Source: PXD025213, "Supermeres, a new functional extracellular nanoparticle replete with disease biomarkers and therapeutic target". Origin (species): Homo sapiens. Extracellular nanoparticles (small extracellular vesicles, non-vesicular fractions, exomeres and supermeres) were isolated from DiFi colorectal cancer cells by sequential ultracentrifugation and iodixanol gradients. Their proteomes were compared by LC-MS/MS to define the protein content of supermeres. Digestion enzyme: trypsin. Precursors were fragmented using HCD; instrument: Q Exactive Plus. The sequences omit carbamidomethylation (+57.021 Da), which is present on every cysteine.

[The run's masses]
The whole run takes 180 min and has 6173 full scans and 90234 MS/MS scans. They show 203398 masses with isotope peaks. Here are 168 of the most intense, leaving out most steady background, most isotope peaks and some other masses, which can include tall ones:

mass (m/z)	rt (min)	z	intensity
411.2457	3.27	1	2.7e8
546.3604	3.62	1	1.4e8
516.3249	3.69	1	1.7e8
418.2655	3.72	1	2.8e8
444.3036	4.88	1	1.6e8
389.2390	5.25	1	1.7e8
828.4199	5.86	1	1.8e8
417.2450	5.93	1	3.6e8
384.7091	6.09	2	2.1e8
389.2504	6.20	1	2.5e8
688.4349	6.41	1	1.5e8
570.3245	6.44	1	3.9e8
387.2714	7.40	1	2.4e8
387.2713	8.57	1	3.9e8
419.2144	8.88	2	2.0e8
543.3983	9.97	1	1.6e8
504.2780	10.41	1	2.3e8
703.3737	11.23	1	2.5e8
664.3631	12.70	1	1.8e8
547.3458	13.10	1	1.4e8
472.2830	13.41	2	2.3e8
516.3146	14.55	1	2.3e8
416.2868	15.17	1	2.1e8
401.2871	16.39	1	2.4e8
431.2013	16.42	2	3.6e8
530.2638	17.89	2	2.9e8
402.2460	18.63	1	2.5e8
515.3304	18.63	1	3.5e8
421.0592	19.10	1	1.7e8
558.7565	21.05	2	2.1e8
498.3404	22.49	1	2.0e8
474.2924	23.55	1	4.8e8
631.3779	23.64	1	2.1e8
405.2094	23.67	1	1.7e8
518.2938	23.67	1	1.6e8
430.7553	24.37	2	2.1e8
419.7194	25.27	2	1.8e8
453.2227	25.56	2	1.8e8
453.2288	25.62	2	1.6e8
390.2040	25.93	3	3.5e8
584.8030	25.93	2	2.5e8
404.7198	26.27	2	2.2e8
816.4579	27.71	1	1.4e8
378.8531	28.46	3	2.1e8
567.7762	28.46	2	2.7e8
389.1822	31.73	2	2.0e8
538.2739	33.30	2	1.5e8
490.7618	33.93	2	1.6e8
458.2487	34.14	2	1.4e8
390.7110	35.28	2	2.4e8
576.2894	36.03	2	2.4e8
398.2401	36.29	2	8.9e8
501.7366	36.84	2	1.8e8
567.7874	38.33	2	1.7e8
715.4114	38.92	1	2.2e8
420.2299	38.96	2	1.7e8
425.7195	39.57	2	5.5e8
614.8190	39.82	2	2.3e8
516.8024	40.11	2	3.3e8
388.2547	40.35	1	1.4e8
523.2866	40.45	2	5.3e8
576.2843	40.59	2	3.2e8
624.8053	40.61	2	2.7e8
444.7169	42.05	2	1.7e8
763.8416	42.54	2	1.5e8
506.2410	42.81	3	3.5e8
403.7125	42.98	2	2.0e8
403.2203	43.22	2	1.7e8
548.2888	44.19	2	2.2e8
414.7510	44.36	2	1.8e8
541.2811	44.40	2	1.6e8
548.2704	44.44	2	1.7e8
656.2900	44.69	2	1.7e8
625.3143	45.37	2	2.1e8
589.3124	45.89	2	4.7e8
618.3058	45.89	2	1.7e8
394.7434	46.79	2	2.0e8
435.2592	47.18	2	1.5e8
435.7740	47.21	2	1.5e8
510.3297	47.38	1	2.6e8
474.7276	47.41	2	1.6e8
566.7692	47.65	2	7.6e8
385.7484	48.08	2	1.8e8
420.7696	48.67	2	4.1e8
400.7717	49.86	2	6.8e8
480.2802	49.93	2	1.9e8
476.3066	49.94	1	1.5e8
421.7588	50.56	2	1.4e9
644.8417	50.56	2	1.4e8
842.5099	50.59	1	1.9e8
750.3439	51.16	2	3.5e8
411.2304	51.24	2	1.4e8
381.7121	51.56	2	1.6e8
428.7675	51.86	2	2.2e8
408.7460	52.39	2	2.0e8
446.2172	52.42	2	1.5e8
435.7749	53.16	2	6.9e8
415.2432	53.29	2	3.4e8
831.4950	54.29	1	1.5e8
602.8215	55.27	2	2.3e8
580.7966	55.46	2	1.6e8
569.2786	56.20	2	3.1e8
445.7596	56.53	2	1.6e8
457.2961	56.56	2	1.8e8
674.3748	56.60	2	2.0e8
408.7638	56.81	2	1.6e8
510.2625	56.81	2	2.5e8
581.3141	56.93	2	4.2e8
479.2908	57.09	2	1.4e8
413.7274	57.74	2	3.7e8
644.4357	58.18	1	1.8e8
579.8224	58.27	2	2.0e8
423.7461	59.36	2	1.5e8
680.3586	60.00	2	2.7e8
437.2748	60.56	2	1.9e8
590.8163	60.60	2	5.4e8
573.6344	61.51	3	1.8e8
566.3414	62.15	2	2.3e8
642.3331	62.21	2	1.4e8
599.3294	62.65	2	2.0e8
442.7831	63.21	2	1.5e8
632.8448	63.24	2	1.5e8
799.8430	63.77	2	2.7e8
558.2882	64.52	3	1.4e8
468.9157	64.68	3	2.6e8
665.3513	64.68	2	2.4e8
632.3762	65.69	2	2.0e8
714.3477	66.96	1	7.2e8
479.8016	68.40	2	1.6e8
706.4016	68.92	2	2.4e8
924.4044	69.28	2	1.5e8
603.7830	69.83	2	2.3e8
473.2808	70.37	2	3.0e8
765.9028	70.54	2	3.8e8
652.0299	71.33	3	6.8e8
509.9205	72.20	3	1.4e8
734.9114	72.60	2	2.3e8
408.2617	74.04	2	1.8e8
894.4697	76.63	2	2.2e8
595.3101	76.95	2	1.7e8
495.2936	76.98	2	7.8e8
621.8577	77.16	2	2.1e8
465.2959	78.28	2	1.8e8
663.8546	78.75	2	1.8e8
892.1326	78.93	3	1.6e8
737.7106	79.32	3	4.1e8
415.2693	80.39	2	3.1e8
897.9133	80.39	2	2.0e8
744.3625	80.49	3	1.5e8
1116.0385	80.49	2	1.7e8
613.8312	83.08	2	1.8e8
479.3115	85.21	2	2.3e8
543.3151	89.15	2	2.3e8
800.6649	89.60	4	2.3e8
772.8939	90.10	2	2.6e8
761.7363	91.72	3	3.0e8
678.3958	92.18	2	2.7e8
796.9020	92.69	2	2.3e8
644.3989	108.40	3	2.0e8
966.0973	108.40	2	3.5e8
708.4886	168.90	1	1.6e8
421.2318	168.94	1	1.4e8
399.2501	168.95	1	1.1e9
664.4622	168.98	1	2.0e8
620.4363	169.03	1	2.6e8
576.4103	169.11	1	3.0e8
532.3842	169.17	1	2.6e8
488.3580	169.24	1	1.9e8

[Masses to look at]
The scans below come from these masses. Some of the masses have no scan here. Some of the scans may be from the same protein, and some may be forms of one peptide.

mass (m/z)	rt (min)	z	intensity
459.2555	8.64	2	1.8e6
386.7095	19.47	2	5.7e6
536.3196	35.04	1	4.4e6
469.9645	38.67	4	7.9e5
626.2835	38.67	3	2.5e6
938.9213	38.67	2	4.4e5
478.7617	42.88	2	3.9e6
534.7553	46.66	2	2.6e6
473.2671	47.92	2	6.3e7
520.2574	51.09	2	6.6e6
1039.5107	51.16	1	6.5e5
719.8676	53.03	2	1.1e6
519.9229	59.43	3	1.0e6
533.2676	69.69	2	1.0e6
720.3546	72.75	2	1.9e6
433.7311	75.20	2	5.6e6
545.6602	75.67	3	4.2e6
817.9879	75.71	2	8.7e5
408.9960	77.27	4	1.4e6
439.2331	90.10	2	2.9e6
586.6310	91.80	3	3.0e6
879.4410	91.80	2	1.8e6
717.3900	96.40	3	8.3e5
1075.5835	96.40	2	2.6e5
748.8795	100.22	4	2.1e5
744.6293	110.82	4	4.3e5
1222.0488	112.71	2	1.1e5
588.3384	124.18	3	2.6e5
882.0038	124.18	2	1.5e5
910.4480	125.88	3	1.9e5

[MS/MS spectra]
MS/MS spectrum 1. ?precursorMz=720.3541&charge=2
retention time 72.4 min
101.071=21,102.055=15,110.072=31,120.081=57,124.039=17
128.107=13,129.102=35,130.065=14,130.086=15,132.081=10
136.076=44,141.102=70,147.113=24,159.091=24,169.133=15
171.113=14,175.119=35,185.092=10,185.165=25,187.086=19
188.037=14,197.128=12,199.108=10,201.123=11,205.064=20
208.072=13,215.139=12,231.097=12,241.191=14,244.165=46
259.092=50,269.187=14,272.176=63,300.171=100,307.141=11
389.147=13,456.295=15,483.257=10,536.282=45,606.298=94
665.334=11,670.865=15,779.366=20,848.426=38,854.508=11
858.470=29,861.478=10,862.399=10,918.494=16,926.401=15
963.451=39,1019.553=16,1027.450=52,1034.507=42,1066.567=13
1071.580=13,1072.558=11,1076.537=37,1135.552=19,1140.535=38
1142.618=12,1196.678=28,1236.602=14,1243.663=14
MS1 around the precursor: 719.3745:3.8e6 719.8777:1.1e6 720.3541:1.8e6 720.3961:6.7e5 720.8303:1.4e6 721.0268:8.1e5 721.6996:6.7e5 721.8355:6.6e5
Putative peptide: LWITM(+15.99)NEPYTR
Reliability: almost certain, 99%
From: Klotho (KL, Q9UEF7)
Fragment assignments: 300.171: b2; 272.176: a2; 1027.450: y8; 536.282: y4; 136.076: immonium Y; 963.451: y8-CH4SO; 1140.535: y9; 1076.537: y9-CH4SO; 175.119: y1; 159.091: immonium W; 779.366: y6; 926.401: y7; 102.055: immonium E; 862.399: y7-CH4SO

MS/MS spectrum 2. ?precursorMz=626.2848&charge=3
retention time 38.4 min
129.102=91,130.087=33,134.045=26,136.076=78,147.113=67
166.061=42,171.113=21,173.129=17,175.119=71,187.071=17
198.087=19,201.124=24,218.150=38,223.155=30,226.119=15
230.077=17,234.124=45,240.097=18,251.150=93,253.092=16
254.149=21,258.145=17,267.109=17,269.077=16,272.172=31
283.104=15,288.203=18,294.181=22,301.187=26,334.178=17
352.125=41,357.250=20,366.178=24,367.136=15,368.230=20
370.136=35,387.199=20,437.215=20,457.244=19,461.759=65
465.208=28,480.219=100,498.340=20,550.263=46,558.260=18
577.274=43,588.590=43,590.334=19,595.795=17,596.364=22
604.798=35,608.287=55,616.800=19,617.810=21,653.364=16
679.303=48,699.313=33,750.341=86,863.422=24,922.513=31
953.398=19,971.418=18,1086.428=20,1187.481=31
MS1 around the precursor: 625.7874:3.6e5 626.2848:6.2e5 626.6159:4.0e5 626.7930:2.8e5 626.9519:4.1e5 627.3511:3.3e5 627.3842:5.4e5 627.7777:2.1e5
Putative peptide: LHDNPLTDENKEHEAD
Reliability: almost certain, 99%
From: N-alpha-acetyltransferase 15, NatA auxiliary subunit (NAA15, Q9BXJ9)
Fragment assignments: 480.219: b4; 251.150: b2; 577.274: b5; 588.590: y15(3+); 699.313: y12(2+); 1187.481: y10; 223.155: a2; 134.045: y1; 366.178: b3; 1086.428: y9; 387.199: b7-H2O(2+); 953.398: y8-H2O; 187.071: y2-H2O; 367.136: int HDN

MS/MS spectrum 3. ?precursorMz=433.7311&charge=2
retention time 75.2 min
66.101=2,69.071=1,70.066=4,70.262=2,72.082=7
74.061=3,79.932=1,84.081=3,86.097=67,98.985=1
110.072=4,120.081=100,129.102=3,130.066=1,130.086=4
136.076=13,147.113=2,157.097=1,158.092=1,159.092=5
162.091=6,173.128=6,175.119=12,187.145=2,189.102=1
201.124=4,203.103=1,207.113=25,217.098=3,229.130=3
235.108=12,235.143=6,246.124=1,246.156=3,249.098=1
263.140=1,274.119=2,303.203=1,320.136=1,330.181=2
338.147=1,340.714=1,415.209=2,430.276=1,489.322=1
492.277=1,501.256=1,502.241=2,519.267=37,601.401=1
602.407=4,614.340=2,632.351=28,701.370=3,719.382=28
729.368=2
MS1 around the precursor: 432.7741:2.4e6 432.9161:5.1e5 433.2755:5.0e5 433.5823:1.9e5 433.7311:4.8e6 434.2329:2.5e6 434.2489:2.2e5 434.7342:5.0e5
Putative peptide: FSISWAR
Reliability: almost certain, 99%
From: Klotho (KL, Q9UEF7)
Fragment assignments: 120.081: immonium F; 86.097: immonium L/I; 519.267: y4; 719.382: y6; 632.351: y5; 207.113: a2; 235.108: b2; 175.119: y1; 173.128: int SI-CO; 159.092: immonium W; 201.124: int SI; 229.130: y2-NH3; 701.370: y6-H2O; 217.098: b2-H2O; 246.156: y2; 502.241: y4-NH3; 274.119: int SW; 330.181: b3-H2O; 614.340: y5-H2O; 415.209: y3-NH3; 246.124: int SW-CO; 501.256: y4-H2O; 158.092: y1-NH3

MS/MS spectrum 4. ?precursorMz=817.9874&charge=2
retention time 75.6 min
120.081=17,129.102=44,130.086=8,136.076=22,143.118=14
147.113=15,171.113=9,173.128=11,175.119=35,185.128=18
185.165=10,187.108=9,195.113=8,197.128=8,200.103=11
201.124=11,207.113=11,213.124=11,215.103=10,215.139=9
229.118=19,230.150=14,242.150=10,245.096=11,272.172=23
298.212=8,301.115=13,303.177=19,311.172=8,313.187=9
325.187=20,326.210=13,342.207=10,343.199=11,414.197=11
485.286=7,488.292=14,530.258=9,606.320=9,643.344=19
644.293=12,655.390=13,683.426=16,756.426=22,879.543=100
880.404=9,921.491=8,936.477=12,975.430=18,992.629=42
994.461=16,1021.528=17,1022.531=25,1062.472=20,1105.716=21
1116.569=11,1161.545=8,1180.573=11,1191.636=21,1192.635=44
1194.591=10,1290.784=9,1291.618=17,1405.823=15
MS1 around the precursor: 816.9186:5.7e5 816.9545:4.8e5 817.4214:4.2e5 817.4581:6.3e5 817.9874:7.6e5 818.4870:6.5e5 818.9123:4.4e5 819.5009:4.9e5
Putative peptide: TKDGQILPVPNVVVR
Reliability: almost certain, 99%
From: Protein RCC2 (RCC2, Q9P258)
Fragment assignments: 879.543: y8; 992.629: y9; 175.119: y1; 756.426: b7; 1105.716: y10; 643.344: b6; 683.426: y6; 1405.823: y13; 230.150: b2; 301.115: int DGQ; 213.124: b2-NH3; 414.197: int DGQI; 530.258: b5; 1290.784: y12; 313.187: int NVV; 311.172: int VPN; 298.212: int VVV

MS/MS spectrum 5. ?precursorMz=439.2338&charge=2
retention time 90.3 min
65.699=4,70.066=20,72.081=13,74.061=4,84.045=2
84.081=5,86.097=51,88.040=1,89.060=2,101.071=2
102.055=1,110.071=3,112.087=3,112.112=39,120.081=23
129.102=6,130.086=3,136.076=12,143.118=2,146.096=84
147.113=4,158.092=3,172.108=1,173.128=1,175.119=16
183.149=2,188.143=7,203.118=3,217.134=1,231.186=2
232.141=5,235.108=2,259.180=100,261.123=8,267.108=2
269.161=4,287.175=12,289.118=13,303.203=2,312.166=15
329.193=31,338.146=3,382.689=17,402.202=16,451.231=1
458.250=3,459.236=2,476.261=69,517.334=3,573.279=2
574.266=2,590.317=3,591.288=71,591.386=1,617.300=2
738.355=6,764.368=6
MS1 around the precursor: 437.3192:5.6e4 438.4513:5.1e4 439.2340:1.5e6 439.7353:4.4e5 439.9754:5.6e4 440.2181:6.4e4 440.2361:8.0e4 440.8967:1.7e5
Putative peptide: (+26.02)-LFDFPGR
Reliability: highly likely, 85%
From: Protein RCC2 (RCC2, Q9P258)
Fragment assignments: 259.180: a2; 591.288: y5; 476.261: y4; 86.097: immonium L/I; 112.112: a1; 329.193: y3; 120.081: immonium F; 70.066: immonium P; 175.119: y1; 402.202: b3; 312.166: y3-NH3; 287.175: b2; 738.355: y6; 232.141: y2; 269.161: b2-H2O; 112.087: immonium R-NH3; 158.092: y1-NH3; 458.250: y4-H2O; 574.266: y5-NH3; 459.236: y4-NH3; 573.279: y5-H2O; 88.040: immonium D

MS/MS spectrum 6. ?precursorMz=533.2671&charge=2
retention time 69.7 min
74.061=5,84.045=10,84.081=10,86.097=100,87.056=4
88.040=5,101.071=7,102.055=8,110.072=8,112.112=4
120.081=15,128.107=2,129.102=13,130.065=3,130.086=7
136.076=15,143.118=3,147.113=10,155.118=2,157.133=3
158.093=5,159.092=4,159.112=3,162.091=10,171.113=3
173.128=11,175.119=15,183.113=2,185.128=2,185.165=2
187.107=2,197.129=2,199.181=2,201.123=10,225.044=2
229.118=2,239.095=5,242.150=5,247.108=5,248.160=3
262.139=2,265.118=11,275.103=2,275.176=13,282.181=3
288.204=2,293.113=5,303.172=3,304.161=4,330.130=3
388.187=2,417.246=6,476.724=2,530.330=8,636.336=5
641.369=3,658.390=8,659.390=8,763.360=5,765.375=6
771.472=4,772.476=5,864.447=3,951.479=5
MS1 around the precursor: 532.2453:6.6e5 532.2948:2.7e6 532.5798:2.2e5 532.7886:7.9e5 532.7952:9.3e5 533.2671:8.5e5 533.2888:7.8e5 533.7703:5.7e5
Putative peptide: not identified

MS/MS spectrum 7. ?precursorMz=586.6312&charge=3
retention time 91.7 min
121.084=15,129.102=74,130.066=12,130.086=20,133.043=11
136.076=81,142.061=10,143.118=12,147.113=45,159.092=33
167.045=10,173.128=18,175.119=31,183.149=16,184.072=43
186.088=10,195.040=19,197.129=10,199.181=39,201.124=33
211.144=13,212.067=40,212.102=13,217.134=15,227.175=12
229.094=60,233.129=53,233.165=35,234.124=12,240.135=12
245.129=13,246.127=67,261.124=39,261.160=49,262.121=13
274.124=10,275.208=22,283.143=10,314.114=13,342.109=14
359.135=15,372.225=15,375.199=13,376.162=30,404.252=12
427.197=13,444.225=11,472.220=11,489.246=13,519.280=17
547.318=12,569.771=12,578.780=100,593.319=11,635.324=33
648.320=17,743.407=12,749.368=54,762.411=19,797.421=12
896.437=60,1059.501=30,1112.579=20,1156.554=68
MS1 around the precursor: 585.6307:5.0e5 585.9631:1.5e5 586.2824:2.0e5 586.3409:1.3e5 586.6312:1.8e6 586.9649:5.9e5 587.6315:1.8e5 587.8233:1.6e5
Putative peptide: NNFLLPYFTEDEKK
Reliability: almost certain, 99%
From: Klotho (KL, Q9UEF7)
Fragment assignments: 578.780: y9(2+); 136.076: immonium Y; 129.102: y1-H2O; 1156.554: y9; 229.094: b2; 896.437: y7; 749.368: y6; 233.129: int PY-CO; 261.160: int FL; 147.113: y1; 212.067: b2-NH3; 199.181: int LL-CO; 261.124: int PY; 233.165: int FL-CO; 635.324: y10(2+); 376.162: b3; 1059.501: y8; 275.208: y2; 130.086: y1-NH3; 519.280: y4; 648.320: y5; 183.149: int LP-CO; 359.135: b3-NH3; 262.121: int NF; 211.144: int LP; 489.246: b4; 234.124: int NF-CO; 569.771: y9-H2O(2+); 227.175: int LL; 404.252: y3; 472.220: b4-NH3

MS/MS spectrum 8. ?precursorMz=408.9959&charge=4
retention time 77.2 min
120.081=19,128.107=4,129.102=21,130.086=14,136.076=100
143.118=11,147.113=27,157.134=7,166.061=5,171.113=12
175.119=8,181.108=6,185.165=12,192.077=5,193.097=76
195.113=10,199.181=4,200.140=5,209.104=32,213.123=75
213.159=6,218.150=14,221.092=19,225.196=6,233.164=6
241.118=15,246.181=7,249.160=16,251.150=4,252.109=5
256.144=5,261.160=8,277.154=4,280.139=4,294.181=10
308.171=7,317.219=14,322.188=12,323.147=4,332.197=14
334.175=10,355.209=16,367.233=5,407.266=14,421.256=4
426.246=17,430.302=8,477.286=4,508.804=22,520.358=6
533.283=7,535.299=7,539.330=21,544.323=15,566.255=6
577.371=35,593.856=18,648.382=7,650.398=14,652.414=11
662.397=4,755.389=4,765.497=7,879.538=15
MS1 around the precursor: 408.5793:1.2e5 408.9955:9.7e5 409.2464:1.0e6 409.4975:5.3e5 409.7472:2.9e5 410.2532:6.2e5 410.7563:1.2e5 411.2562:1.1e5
Putative peptide: LGYLVAHNLLLAHAK
Reliability: almost certain, 99%
From: Klotho (KL, Q9UEF7)
Fragment assignments: 136.076: immonium Y; 147.113: y1; 508.804: y9(2+); 539.330: y5; 129.102: y1-H2O; 593.856: y11(2+); 426.246: y4; 355.209: y3; 879.538: y8; 544.323: y10(2+); 218.150: y2; 130.086: y1-NH3; 650.398: y12(2+); 171.113: b2; 322.188: int LAH; 143.118: a2; 652.414: y6; 334.175: b3; 765.497: y7; 308.171: int VAH; 200.140: y2-H2O; 323.147: int AHN; 280.139: int AHA; 421.256: int LVAH

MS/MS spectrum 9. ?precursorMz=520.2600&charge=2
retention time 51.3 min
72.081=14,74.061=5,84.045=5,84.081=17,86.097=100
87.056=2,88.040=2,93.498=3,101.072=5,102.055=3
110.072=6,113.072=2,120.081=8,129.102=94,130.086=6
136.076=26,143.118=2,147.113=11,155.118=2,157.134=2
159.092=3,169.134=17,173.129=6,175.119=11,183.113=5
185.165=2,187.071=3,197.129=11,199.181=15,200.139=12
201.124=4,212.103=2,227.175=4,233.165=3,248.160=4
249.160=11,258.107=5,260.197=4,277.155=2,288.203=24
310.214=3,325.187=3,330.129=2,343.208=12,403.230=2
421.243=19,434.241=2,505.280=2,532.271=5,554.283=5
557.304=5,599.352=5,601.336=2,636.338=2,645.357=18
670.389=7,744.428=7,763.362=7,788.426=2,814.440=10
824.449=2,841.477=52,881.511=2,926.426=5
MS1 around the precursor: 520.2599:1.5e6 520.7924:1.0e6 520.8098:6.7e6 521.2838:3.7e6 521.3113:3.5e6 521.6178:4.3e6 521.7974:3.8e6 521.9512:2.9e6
Putative peptide: IYEEAWTK
Reliability: almost certain, 99%
From: N-alpha-acetyltransferase 15, NatA auxiliary subunit (NAA15, Q9BXJ9)
Fragment assignments: 86.097: immonium L/I; 129.102: y1-H2O; 136.076: immonium Y; 84.081: immonium K-NH3; 249.160: a2; 147.113: y1; 763.362: y6; 130.086: y1-NH3; 84.045: immonium E-H2O; 74.061: immonium T; 926.426: y7; 248.160: y2; 102.055: immonium E; 159.092: immonium W; 505.280: y4; 330.129: int EEA; 434.241: y3; 277.155: b2
Likely interfering peptide: AKPVLEDLR (2+, m/z 520.81): 175.119: y1; 200.139: b2; 288.203: y2; 403.230: y3; 532.271: y4; 645.357: y5; 744.428: y6; 841.477: y7

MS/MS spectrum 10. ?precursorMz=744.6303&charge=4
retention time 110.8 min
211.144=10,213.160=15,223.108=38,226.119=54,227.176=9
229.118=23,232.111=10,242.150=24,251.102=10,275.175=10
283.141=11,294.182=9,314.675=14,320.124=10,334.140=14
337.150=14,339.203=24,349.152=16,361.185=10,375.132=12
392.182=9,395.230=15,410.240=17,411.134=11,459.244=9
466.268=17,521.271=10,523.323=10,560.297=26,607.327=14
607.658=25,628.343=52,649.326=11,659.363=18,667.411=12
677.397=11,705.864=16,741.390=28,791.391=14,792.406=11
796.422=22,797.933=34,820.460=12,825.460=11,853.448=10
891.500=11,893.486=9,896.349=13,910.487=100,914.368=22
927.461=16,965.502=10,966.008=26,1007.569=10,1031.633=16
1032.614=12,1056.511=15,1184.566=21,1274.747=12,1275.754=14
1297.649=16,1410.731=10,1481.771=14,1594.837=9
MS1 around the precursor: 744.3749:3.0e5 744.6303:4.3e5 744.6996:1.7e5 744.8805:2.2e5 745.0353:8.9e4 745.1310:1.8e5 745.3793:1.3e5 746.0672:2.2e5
Putative peptide: SYCVDFAAIQPQIALLQEMHVTHFR as its M+1 isotope
Reliability: almost certain, 98%
From: Klotho (KL, Q9UEF7)
Fragment assignments: 910.487: y15(2+); 226.119: int QP; 223.108: a2; 797.933: y13(2+); 741.390: y12(2+); 560.297: y4; 966.008: y16-NH3(2+); 607.658: y15(3+)+i; 339.203: int IQP; 242.150: int IQ; 914.368: b8; 796.422: y6; 1184.566: y9; 659.363: y5; 410.240: int AIQP; 705.864: y11(2+); 1297.649: y10; 927.461: y7; 1056.511: y8; 607.327: y15(3+); 1481.771: y12; 334.140: int DFA; 375.132: int CVD; 649.326: y10(2+); 411.134: b3; 523.323: int PQIAL; 965.502: y16-H2O(2+); 251.102: b2; 853.448: y14-NH3(2+); 1410.731: y11; 227.176: int LL; 1594.837: y13; 459.244: y3

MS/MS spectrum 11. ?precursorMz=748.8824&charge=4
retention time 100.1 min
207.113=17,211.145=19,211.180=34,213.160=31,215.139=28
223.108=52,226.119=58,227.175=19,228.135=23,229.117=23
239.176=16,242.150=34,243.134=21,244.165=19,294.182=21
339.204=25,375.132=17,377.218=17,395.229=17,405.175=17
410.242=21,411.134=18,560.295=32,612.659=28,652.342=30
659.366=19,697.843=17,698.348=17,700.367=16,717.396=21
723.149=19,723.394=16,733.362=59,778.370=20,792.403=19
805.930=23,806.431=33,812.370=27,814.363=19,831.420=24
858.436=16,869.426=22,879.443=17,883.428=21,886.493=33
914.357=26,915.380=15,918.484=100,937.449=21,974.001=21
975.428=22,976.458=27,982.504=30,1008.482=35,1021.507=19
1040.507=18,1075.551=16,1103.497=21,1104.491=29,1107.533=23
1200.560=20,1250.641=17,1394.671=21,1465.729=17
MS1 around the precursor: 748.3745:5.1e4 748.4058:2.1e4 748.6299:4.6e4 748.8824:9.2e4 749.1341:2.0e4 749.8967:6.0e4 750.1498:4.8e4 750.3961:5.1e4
Putative peptide: SYCVDFAAIQPQIALLQEM(+15.99)HVTHFR as its M+2 isotope
Reliability: highly likely, 90%
From: Klotho (KL, Q9UEF7)
Fragment assignments: 918.484: y15(2+); 223.108: a2; 806.431: y13(2+)+i; 560.295: y4; 612.659: y15(3+); 339.204: int IQP; 805.930: y13(2+); 974.001: y16-NH3(2+); 410.242: int AIQP; 1200.560: y9; 659.366: y5; 411.134: b3; 375.132: int CVD; 405.175: int DFAA

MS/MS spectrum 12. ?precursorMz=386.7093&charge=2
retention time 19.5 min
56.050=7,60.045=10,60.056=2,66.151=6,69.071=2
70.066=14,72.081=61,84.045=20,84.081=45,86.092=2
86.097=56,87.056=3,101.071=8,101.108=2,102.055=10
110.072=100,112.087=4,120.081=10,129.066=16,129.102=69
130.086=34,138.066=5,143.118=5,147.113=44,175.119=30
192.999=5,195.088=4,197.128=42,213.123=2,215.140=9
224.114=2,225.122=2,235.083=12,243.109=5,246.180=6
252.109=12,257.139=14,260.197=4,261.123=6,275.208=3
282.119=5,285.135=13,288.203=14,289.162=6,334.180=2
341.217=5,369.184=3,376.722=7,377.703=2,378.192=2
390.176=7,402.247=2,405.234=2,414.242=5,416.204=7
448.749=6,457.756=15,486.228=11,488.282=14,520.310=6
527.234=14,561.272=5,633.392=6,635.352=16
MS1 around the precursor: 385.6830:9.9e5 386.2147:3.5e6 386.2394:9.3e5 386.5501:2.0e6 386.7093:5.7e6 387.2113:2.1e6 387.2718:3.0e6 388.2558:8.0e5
Putative peptide: HFGGQVK
Reliability: highly likely, 90%
From: Klotho (KL, Q9UEF7)
Fragment assignments: 110.072: immonium H; 129.102: y1-H2O; 72.081: immonium V; 84.081: immonium K-NH3; 147.113: y1; 130.086: y1-NH3; 84.045: immonium Q-NH3; 635.352: y6; 488.282: y5; 257.139: a2; 527.234: b5; 285.135: b2; 120.081: immonium F; 101.071: immonium Q; 390.176: int FGGQ; 246.180: y2; 243.109: int GGQ; 101.108: immonium K; 377.703: precursor-H2O(2+); 378.192: precursor-NH3(2+)

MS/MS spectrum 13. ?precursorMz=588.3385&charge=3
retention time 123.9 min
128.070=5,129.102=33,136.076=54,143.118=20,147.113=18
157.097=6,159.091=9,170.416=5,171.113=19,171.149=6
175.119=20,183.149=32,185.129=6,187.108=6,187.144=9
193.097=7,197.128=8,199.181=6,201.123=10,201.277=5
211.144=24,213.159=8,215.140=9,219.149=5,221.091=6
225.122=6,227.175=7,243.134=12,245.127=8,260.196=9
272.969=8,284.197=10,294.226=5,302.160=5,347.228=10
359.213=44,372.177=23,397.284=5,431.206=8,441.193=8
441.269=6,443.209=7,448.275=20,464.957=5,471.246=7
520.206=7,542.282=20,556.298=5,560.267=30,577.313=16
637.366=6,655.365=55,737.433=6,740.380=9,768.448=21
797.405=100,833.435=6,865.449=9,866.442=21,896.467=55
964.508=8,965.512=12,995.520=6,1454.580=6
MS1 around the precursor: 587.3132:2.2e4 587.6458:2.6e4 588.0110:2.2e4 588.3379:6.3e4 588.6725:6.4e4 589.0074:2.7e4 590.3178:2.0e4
Putative peptide: VAIIEELVVGYETSLK
Reliability: almost certain, 99%
From: N-alpha-acetyltransferase 15, NatA auxiliary subunit (NAA15, Q9BXJ9)
Fragment assignments: 797.405: y7; 655.365: b6; 896.467: y8; 136.076: immonium Y; 129.102: y1-H2O; 372.177: int IEE; 768.448: b7; 448.275: y4; 143.118: a2; 171.113: b2; 147.113: y1; 577.313: y5; 243.134: int IE; 347.228: y3; 201.123: int SL; 284.197: b3; 215.140: int IE-CO; 260.196: y2; 740.380: y6; 213.159: int LV; 471.246: int EELV; 193.097: int GY-CO; 227.175: int II; 225.122: int IE-H2O; 157.097: int VG; 199.181: int II-CO; 221.091: int GY; 185.129: int AI; 441.269: int ELVV; 397.284: b4

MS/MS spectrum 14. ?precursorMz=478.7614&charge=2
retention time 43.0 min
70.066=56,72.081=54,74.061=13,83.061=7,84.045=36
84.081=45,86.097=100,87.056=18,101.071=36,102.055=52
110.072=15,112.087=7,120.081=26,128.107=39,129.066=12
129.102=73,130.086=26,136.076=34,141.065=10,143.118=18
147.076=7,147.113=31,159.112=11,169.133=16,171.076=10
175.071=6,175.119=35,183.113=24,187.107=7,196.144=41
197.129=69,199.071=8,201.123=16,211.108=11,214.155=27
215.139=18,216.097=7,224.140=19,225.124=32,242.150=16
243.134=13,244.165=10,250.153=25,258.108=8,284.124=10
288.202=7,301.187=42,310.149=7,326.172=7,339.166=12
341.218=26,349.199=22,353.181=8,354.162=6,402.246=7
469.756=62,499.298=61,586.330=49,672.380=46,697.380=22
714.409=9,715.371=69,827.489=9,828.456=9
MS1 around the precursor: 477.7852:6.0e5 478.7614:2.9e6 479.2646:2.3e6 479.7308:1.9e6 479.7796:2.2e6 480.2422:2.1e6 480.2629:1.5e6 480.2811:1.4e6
Putative peptide: QLESPNLR
Reliability: almost certain, 99%
From: Klotho (KL, Q9UEF7)
Fragment assignments: 86.097: immonium L/I; 715.371: y6; 469.756: precursor-H2O(2+); 499.298: y4; 70.066: immonium P; 102.055: immonium E; 586.330: y5; 84.045: immonium E-H2O; 101.071: a1; 175.119: y1; 225.124: b2-NH3; 214.155: a2; 250.153: y4(2+); 224.140: b2-H2O; 87.056: immonium N; 242.150: b2; 828.456: y7; 353.181: b3-H2O; 288.202: y2; 112.087: immonium R-NH3; 402.246: y3; 354.162: b3-NH3

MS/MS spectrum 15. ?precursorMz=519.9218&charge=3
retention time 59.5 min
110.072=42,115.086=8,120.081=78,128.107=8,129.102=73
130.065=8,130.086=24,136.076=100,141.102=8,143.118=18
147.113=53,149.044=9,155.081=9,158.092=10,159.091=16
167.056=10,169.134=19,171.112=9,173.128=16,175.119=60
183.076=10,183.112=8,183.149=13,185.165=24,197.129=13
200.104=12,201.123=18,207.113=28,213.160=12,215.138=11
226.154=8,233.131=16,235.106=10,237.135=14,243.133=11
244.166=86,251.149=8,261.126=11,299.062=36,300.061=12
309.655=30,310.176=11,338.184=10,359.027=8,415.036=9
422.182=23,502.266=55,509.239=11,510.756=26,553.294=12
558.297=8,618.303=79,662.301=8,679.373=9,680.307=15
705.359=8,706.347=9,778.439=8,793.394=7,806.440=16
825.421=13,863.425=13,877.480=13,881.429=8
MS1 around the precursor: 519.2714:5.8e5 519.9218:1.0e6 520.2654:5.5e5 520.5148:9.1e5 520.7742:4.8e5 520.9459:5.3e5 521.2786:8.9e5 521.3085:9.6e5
Putative peptide: VHTWSSLEPVCSR
Reliability: almost certain, 99%
From: Beta-mannosidase (MANBA, O00462)
Fragment assignments: 618.303: y5; 175.119: y1; 110.072: immonium H; 309.655: y5(2+); 422.182: y3; 159.091: immonium W; 237.135: b2; 261.126: y4(2+); 509.239: y9-NH3(2+); 338.184: b3; 158.092: y1-NH3; 793.394: b7-H2O

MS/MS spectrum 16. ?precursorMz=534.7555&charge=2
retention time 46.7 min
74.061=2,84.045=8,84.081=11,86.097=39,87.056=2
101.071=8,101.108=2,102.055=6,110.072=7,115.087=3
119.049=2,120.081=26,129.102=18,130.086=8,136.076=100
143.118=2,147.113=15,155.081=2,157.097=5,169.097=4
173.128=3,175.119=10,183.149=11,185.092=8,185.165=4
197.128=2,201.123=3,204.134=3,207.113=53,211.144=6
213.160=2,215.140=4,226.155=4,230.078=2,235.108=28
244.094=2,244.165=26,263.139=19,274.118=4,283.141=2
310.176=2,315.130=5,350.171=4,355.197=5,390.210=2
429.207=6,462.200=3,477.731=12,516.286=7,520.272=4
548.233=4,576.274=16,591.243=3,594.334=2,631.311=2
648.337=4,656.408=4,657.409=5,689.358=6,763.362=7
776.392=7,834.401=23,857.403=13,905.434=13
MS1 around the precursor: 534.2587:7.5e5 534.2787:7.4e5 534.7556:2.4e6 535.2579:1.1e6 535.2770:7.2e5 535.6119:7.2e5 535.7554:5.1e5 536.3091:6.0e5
Putative peptide: YAADQFEPK
Reliability: almost certain, 99%
From: Klotho (KL, Q9UEF7)
Fragment assignments: 136.076: immonium Y; 207.113: a2; 235.108: b2; 244.165: y2; 120.081: immonium F; 834.401: y7; 129.102: y1-H2O; 147.113: y1; 905.434: y8; 84.081: immonium K-NH3; 101.071: immonium Q; 130.086: y1-NH3; 84.045: immonium E-H2O; 763.362: y6; 102.055: immonium E; 315.130: int ADQ; 355.197: y3-H2O; 648.337: y5; 520.272: y4; 226.155: y2-H2O; 462.200: int ADQF; 244.094: int DQ; 101.108: immonium K; 631.311: y5-NH3

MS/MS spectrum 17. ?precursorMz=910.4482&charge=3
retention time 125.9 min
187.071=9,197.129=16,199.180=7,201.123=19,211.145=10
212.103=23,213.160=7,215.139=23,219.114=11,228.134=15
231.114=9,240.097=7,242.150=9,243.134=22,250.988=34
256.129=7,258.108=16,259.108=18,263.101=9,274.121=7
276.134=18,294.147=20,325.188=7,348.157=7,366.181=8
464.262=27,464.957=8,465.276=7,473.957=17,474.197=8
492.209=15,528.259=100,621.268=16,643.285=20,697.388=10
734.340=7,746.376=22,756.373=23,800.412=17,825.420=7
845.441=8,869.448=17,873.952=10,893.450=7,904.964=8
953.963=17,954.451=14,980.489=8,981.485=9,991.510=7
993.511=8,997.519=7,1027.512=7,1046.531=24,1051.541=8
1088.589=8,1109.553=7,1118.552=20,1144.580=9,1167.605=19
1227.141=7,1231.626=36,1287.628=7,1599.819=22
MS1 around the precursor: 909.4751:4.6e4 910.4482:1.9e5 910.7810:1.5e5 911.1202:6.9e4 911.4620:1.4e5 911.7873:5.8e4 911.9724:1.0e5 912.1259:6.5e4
Putative peptide: GTADFFALCFGPTLSFQLLDPHM(+15.99)K
Reliability: almost certain, 99%
From: Klotho (KL, Q9UEF7)
Fragment assignments: 528.259: y4; 1231.626: y10; 464.262: y4-CH4SO; 212.103: b3-H2O; 756.373: y6; 1599.819: y14; 294.147: y2; 643.285: y5; 869.448: y7; 953.963: y16(2+); 800.412: y14(2+); 621.268: b6-H2O; 492.209: b5; 873.952: y15(2+); 1144.580: y9; 981.485: y8-NH3+i; 980.489: y8-NH3; 366.181: int FFA; 474.197: b5-H2O; 256.129: int GPT; 997.519: y8

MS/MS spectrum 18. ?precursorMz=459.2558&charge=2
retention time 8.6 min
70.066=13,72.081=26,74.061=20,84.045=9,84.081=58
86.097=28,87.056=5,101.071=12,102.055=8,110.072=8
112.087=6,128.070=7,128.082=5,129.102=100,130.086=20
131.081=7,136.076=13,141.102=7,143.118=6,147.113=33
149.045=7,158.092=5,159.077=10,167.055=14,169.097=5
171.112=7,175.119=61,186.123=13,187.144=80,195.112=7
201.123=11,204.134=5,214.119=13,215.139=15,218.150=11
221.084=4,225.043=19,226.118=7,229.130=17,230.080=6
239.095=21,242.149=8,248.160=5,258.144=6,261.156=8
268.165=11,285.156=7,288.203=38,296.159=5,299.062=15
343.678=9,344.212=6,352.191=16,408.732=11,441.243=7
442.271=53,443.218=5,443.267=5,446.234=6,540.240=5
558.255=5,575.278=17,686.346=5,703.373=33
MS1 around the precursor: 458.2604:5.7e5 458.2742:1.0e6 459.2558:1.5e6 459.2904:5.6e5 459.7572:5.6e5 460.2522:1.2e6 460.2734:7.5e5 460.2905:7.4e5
Putative peptide: TLKENANK
Reliability: almost certain, 99%
From: S-methyl-5'-thioadenosine phosphorylase (MTAP, Q13126)
Fragment assignments: 129.102: y1-H2O; 187.144: a2; 84.081: immonium K-NH3; 703.373: y6; 147.113: y1; 86.097: immonium L/I; 74.061: a1; 130.086: y1-NH3; 575.278: y5; 352.191: y6(2+); 215.139: b2; 408.732: y7(2+); 84.045: immonium E-H2O; 343.678: y6-NH3(2+); 102.055: immonium E; 261.156: y2; 446.234: y4; 686.346: y6-NH3; 87.056: immonium N; 558.255: y5-NH3

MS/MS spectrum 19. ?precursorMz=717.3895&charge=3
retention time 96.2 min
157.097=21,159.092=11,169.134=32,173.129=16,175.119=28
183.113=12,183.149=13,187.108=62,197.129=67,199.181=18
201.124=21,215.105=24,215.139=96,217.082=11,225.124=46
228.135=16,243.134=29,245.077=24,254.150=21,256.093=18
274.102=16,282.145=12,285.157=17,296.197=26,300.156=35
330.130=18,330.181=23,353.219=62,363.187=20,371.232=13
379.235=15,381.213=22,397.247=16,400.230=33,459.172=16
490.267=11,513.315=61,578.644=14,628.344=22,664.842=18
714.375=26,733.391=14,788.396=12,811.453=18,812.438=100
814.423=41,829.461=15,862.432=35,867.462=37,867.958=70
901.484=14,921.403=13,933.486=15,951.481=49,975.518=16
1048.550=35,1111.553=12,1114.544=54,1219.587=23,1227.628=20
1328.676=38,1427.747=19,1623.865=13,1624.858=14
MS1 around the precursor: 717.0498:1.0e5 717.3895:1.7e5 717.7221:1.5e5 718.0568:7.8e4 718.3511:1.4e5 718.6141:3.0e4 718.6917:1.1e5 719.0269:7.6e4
Putative peptide: ELGVQPVVTLYHWDLPQR
Reliability: almost certain, 99%
From: Klotho (KL, Q9UEF7)
Fragment assignments: 812.438: y13(2+); 215.139: a2; 867.958: y14-NH3(2+); 197.129: int PV; 513.315: y4; 1114.544: y8; 951.481: y7; 225.124: b2-H2O; 814.423: y6; 1328.676: y10; 300.156: b3; 400.230: y3; 169.134: int PV-CO; 243.134: b2; 175.119: y1; 296.197: int PVV; 714.375: y11(2+); 381.213: b4-H2O; 628.344: y5; 201.124: int VT; 157.097: int GV; 1227.628: y9; 1427.747: y11; 664.842: y10(2+); 285.157: int GVQ; 173.129: int VT-CO; 397.247: int PVVT; 228.135: int VQ; 1624.858: y13+i; 1623.865: y13; 183.113: int VT-H2O; 282.145: b3-H2O; 159.092: immonium W

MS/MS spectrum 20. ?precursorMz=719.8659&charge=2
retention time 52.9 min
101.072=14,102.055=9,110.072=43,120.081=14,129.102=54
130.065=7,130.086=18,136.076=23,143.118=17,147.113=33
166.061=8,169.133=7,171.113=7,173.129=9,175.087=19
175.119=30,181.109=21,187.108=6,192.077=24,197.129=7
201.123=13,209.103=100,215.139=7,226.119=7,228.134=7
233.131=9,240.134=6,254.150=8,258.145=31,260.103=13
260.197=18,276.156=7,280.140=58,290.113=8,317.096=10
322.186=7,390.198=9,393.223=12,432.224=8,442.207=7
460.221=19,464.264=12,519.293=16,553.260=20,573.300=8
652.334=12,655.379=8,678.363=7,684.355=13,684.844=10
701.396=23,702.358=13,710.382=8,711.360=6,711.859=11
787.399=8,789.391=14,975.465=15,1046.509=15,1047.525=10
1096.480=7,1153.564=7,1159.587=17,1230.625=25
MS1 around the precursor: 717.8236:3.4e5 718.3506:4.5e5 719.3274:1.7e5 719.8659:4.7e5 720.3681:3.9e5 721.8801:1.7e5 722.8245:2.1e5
Putative peptide: AHALAWHVYNEK
Reliability: almost certain, 99%
From: Klotho (KL, Q9UEF7)
Fragment assignments: 209.103: b2; 280.140: b3; 129.102: y1-H2O; 110.072: immonium H; 147.113: y1; 258.145: y2-H2O; 1230.625: y10; 136.076: immonium Y; 181.109: a2; 553.260: y4; 130.086: y1-NH3; 1159.587: y9; 1046.509: y8; 975.465: y7; 789.391: y6; 684.355: y11(2+); 393.223: b4; 464.264: b5; 652.334: y5; 711.859: precursor-NH3(2+)+i; 390.198: y3; 102.055: immonium E; 787.399: b7; 322.186: int HAL; 276.156: y2; 711.360: precursor-NH3(2+)

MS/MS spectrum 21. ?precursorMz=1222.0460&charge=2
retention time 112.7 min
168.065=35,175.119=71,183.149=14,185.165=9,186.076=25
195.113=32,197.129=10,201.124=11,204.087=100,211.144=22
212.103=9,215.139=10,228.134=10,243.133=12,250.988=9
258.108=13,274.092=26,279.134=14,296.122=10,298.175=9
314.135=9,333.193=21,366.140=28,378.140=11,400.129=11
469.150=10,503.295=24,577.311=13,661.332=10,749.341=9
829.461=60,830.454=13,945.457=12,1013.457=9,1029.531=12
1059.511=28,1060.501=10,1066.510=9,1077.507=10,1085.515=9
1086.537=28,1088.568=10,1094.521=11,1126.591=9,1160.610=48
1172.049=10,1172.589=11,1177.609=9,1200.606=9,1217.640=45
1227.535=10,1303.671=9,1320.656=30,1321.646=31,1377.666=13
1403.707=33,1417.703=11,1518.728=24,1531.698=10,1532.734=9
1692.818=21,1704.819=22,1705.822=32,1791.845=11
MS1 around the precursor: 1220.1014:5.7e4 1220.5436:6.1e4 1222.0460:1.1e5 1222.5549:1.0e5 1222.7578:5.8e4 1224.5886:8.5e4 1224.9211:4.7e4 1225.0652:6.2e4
Putative peptide: EQCSFSWDWGPSFPTQGIWK
Reliability: almost certain, 99%
From: Beta-mannosidase (MANBA, O00462)
Fragment assignments: 829.461: y7; 1160.610: y10; 1217.640: y11; 1403.707: y12; 1705.822: y14+i; 1518.728: y13; 503.295: y4; 1704.819: y14; 333.193: y2; 258.108: b2; 400.129: b3-H2O; 1791.845: y15; 1200.606: y11-NH3

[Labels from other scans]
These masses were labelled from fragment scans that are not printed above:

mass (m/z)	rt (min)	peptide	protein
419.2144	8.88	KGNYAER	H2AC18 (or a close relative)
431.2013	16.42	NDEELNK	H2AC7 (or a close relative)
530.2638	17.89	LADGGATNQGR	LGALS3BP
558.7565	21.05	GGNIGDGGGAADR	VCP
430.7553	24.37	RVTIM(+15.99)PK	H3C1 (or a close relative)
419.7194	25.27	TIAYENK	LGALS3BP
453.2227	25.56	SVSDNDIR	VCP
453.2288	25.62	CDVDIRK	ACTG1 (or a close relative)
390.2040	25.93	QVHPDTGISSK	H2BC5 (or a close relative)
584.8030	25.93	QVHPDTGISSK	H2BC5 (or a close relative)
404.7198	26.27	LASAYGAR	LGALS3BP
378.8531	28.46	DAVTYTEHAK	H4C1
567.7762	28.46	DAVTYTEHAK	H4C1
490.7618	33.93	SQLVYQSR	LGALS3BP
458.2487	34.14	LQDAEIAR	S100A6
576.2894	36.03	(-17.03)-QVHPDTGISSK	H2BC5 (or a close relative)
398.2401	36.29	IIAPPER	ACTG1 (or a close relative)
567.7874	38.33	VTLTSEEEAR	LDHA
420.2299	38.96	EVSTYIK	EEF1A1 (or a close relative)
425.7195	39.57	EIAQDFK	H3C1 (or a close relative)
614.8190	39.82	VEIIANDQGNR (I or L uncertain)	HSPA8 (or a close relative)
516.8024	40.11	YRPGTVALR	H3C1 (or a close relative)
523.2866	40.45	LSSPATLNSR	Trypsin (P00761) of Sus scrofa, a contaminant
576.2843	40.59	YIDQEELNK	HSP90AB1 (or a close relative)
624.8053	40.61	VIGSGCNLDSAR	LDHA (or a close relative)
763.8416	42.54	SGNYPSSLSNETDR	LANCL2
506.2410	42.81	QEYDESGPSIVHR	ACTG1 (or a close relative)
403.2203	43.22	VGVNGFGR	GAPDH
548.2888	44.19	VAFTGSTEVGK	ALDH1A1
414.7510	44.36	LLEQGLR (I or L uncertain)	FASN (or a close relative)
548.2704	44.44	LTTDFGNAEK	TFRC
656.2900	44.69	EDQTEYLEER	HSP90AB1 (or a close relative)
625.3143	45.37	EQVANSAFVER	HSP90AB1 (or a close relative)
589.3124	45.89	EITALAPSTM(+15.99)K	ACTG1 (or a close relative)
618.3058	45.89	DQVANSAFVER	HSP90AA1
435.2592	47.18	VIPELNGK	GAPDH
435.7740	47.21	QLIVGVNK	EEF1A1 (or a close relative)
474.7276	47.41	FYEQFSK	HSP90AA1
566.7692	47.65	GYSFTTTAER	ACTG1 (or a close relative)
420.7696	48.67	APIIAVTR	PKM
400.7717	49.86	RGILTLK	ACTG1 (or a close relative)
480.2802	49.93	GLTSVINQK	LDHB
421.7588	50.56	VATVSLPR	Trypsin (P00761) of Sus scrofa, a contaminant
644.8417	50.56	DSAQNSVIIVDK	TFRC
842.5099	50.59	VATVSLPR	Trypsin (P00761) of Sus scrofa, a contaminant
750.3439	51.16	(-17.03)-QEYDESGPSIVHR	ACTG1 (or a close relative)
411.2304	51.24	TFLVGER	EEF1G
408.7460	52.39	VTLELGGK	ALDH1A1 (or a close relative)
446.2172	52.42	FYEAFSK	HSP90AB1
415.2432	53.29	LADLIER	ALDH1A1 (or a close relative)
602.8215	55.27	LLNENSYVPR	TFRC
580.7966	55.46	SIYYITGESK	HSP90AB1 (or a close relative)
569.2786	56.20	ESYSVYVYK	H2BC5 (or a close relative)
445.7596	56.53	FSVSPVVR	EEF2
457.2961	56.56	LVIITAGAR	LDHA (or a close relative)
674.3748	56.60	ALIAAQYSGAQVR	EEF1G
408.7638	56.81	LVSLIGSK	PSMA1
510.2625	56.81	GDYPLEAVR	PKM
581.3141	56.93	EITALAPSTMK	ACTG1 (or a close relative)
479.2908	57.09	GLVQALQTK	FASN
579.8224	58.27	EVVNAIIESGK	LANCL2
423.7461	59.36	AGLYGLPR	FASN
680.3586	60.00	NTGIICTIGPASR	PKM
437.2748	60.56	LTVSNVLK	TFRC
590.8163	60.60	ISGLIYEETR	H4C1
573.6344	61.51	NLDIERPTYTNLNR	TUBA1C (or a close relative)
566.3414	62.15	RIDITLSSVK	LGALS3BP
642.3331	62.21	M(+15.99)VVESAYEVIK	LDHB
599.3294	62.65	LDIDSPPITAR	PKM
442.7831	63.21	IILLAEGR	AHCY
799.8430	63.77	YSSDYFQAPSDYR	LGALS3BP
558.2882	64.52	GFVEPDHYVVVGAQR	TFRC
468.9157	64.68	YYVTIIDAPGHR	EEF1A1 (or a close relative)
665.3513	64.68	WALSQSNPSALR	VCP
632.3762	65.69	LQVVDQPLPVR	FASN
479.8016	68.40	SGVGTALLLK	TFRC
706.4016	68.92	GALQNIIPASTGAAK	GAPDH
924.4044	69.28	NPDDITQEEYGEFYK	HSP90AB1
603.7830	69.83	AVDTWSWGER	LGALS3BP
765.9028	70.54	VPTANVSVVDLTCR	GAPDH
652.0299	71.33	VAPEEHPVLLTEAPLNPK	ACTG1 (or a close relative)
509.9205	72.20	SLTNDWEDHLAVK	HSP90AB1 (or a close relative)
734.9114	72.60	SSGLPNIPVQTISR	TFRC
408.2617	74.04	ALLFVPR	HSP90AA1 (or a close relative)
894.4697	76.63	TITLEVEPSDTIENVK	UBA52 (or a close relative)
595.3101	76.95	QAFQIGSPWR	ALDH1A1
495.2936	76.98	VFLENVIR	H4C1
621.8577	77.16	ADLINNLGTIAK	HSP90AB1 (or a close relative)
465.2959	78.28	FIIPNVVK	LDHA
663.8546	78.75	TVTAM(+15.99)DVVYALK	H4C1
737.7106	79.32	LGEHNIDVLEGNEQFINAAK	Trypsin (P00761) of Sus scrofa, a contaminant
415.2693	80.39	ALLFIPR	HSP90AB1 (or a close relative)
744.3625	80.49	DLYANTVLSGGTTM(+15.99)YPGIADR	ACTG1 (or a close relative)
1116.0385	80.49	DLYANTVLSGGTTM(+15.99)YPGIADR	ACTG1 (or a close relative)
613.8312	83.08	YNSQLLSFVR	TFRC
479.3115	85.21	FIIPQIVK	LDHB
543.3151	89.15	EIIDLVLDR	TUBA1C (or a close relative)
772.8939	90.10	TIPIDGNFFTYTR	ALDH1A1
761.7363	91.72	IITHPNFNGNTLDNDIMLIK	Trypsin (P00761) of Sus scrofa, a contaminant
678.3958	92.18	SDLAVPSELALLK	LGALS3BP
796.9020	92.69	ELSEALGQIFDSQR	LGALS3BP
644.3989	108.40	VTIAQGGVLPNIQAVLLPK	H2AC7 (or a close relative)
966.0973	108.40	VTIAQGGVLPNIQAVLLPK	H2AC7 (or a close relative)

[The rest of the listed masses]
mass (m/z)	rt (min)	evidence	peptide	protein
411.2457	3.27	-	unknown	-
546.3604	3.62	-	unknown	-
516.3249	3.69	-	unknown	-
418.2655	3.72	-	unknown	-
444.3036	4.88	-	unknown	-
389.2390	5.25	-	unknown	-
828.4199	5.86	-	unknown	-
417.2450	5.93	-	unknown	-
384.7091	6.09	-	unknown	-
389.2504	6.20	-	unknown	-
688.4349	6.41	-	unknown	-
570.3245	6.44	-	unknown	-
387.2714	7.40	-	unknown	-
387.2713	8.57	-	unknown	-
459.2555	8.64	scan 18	TLKENANK	MTAP
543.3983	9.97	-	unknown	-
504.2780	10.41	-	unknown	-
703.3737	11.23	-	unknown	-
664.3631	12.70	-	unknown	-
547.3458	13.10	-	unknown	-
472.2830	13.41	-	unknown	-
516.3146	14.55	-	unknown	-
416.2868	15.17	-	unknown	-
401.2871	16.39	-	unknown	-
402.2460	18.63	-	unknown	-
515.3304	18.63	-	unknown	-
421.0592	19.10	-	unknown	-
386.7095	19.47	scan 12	HFGGQVK	KL
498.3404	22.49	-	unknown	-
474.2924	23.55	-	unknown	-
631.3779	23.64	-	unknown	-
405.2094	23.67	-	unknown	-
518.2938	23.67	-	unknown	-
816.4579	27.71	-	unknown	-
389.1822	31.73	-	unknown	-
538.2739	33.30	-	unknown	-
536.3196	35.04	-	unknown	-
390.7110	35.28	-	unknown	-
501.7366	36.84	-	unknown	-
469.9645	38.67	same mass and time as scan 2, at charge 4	LHDNPLTDENKEHEAD	NAA15
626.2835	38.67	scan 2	LHDNPLTDENKEHEAD	NAA15
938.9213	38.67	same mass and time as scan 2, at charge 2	LHDNPLTDENKEHEAD	NAA15
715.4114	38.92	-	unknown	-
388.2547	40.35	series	probably an ethoxylated polymer, in a series 44.026 Da apart in neutral mass	-
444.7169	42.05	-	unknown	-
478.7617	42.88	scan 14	QLESPNLR	KL
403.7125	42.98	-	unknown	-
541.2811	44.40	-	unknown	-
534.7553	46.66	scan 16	YAADQFEPK	KL
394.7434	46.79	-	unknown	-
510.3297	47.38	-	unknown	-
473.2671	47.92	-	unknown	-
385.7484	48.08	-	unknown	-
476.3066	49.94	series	probably an ethoxylated polymer, in a series 44.026 Da apart in neutral mass	-
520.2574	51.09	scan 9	IYEEAWTK	NAA15
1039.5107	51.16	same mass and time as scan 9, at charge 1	IYEEAWTK	NAA15
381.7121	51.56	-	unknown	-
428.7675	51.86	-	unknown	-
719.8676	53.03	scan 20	AHALAWHVYNEK	KL
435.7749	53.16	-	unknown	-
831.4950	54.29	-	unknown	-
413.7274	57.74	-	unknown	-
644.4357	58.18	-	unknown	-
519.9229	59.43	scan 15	VHTWSSLEPVCSR	MANBA
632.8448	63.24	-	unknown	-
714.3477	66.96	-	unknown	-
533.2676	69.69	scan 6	unknown	-
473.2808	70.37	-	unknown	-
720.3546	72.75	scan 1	LWITM(+15.99)NEPYTR	KL
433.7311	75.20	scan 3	FSISWAR	KL
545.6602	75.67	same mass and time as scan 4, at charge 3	TKDGQILPVPNVVVR	RCC2
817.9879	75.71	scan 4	TKDGQILPVPNVVVR	RCC2
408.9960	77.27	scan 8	LGYLVAHNLLLAHAK	KL
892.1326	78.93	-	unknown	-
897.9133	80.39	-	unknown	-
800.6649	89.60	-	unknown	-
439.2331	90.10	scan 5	(+26.02)-LFDFPGR	RCC2
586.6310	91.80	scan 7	NNFLLPYFTEDEKK	KL
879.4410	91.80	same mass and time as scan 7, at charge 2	NNFLLPYFTEDEKK	KL
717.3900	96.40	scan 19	ELGVQPVVTLYHWDLPQR	KL
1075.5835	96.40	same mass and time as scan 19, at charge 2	ELGVQPVVTLYHWDLPQR	KL
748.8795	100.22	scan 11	SYCVDFAAIQPQIALLQEM(+15.99)HVTHFR as its M+2 isotope	KL
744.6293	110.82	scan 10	SYCVDFAAIQPQIALLQEMHVTHFR as its M+1 isotope	KL
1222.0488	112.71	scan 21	EQCSFSWDWGPSFPTQGIWK	MANBA
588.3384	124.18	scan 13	VAIIEELVVGYETSLK	NAA15
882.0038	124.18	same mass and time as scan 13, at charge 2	VAIIEELVVGYETSLK	NAA15
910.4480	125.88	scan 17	GTADFFALCFGPTLSFQLLDPHM(+15.99)K	KL
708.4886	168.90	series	probably an ethoxylated polymer, in a series 44.026 Da apart in neutral mass	-
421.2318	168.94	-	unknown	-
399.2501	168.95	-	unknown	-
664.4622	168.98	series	probably an ethoxylated polymer, in a series 44.026 Da apart in neutral mass	-
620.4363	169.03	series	probably an ethoxylated polymer, in a series 44.026 Da apart in neutral mass	-
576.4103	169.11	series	probably an ethoxylated polymer, in a series 44.026 Da apart in neutral mass	-
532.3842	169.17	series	probably an ethoxylated polymer, in a series 44.026 Da apart in neutral mass	-
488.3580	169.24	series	probably an ethoxylated polymer, in a series 44.026 Da apart in neutral mass	-

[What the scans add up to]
- Scans 1, 3, 7, 8, 10, 11, 12, 14, 16, 17, 19 and 20: 11 peptides of Klotho (KL, Q9UEF7). These scans cover residues 149-155, 182-199, 226-232, 263-277, 362-385, 388-395, 570-594, 683-693, 706-717, 782-795 and 930-938 of its 1012 residues.
- Scans 2, 9 and 13: 3 peptides of N-alpha-acetyltransferase 15, NatA auxiliary subunit (NAA15, Q9BXJ9). These scans cover residues 279-286, 339-354 and 568-583 of its 866 residues.
- Scans 4 and 5: 2 peptides of Protein RCC2 (RCC2, Q9P258). These scans cover residues 319-333 and 378-384 of its 522 residues.
- Scans 15 and 21: 2 peptides of Beta-mannosidase (MANBA, O00462). These scans cover residues 184-203 and 722-734 of its 879 residues.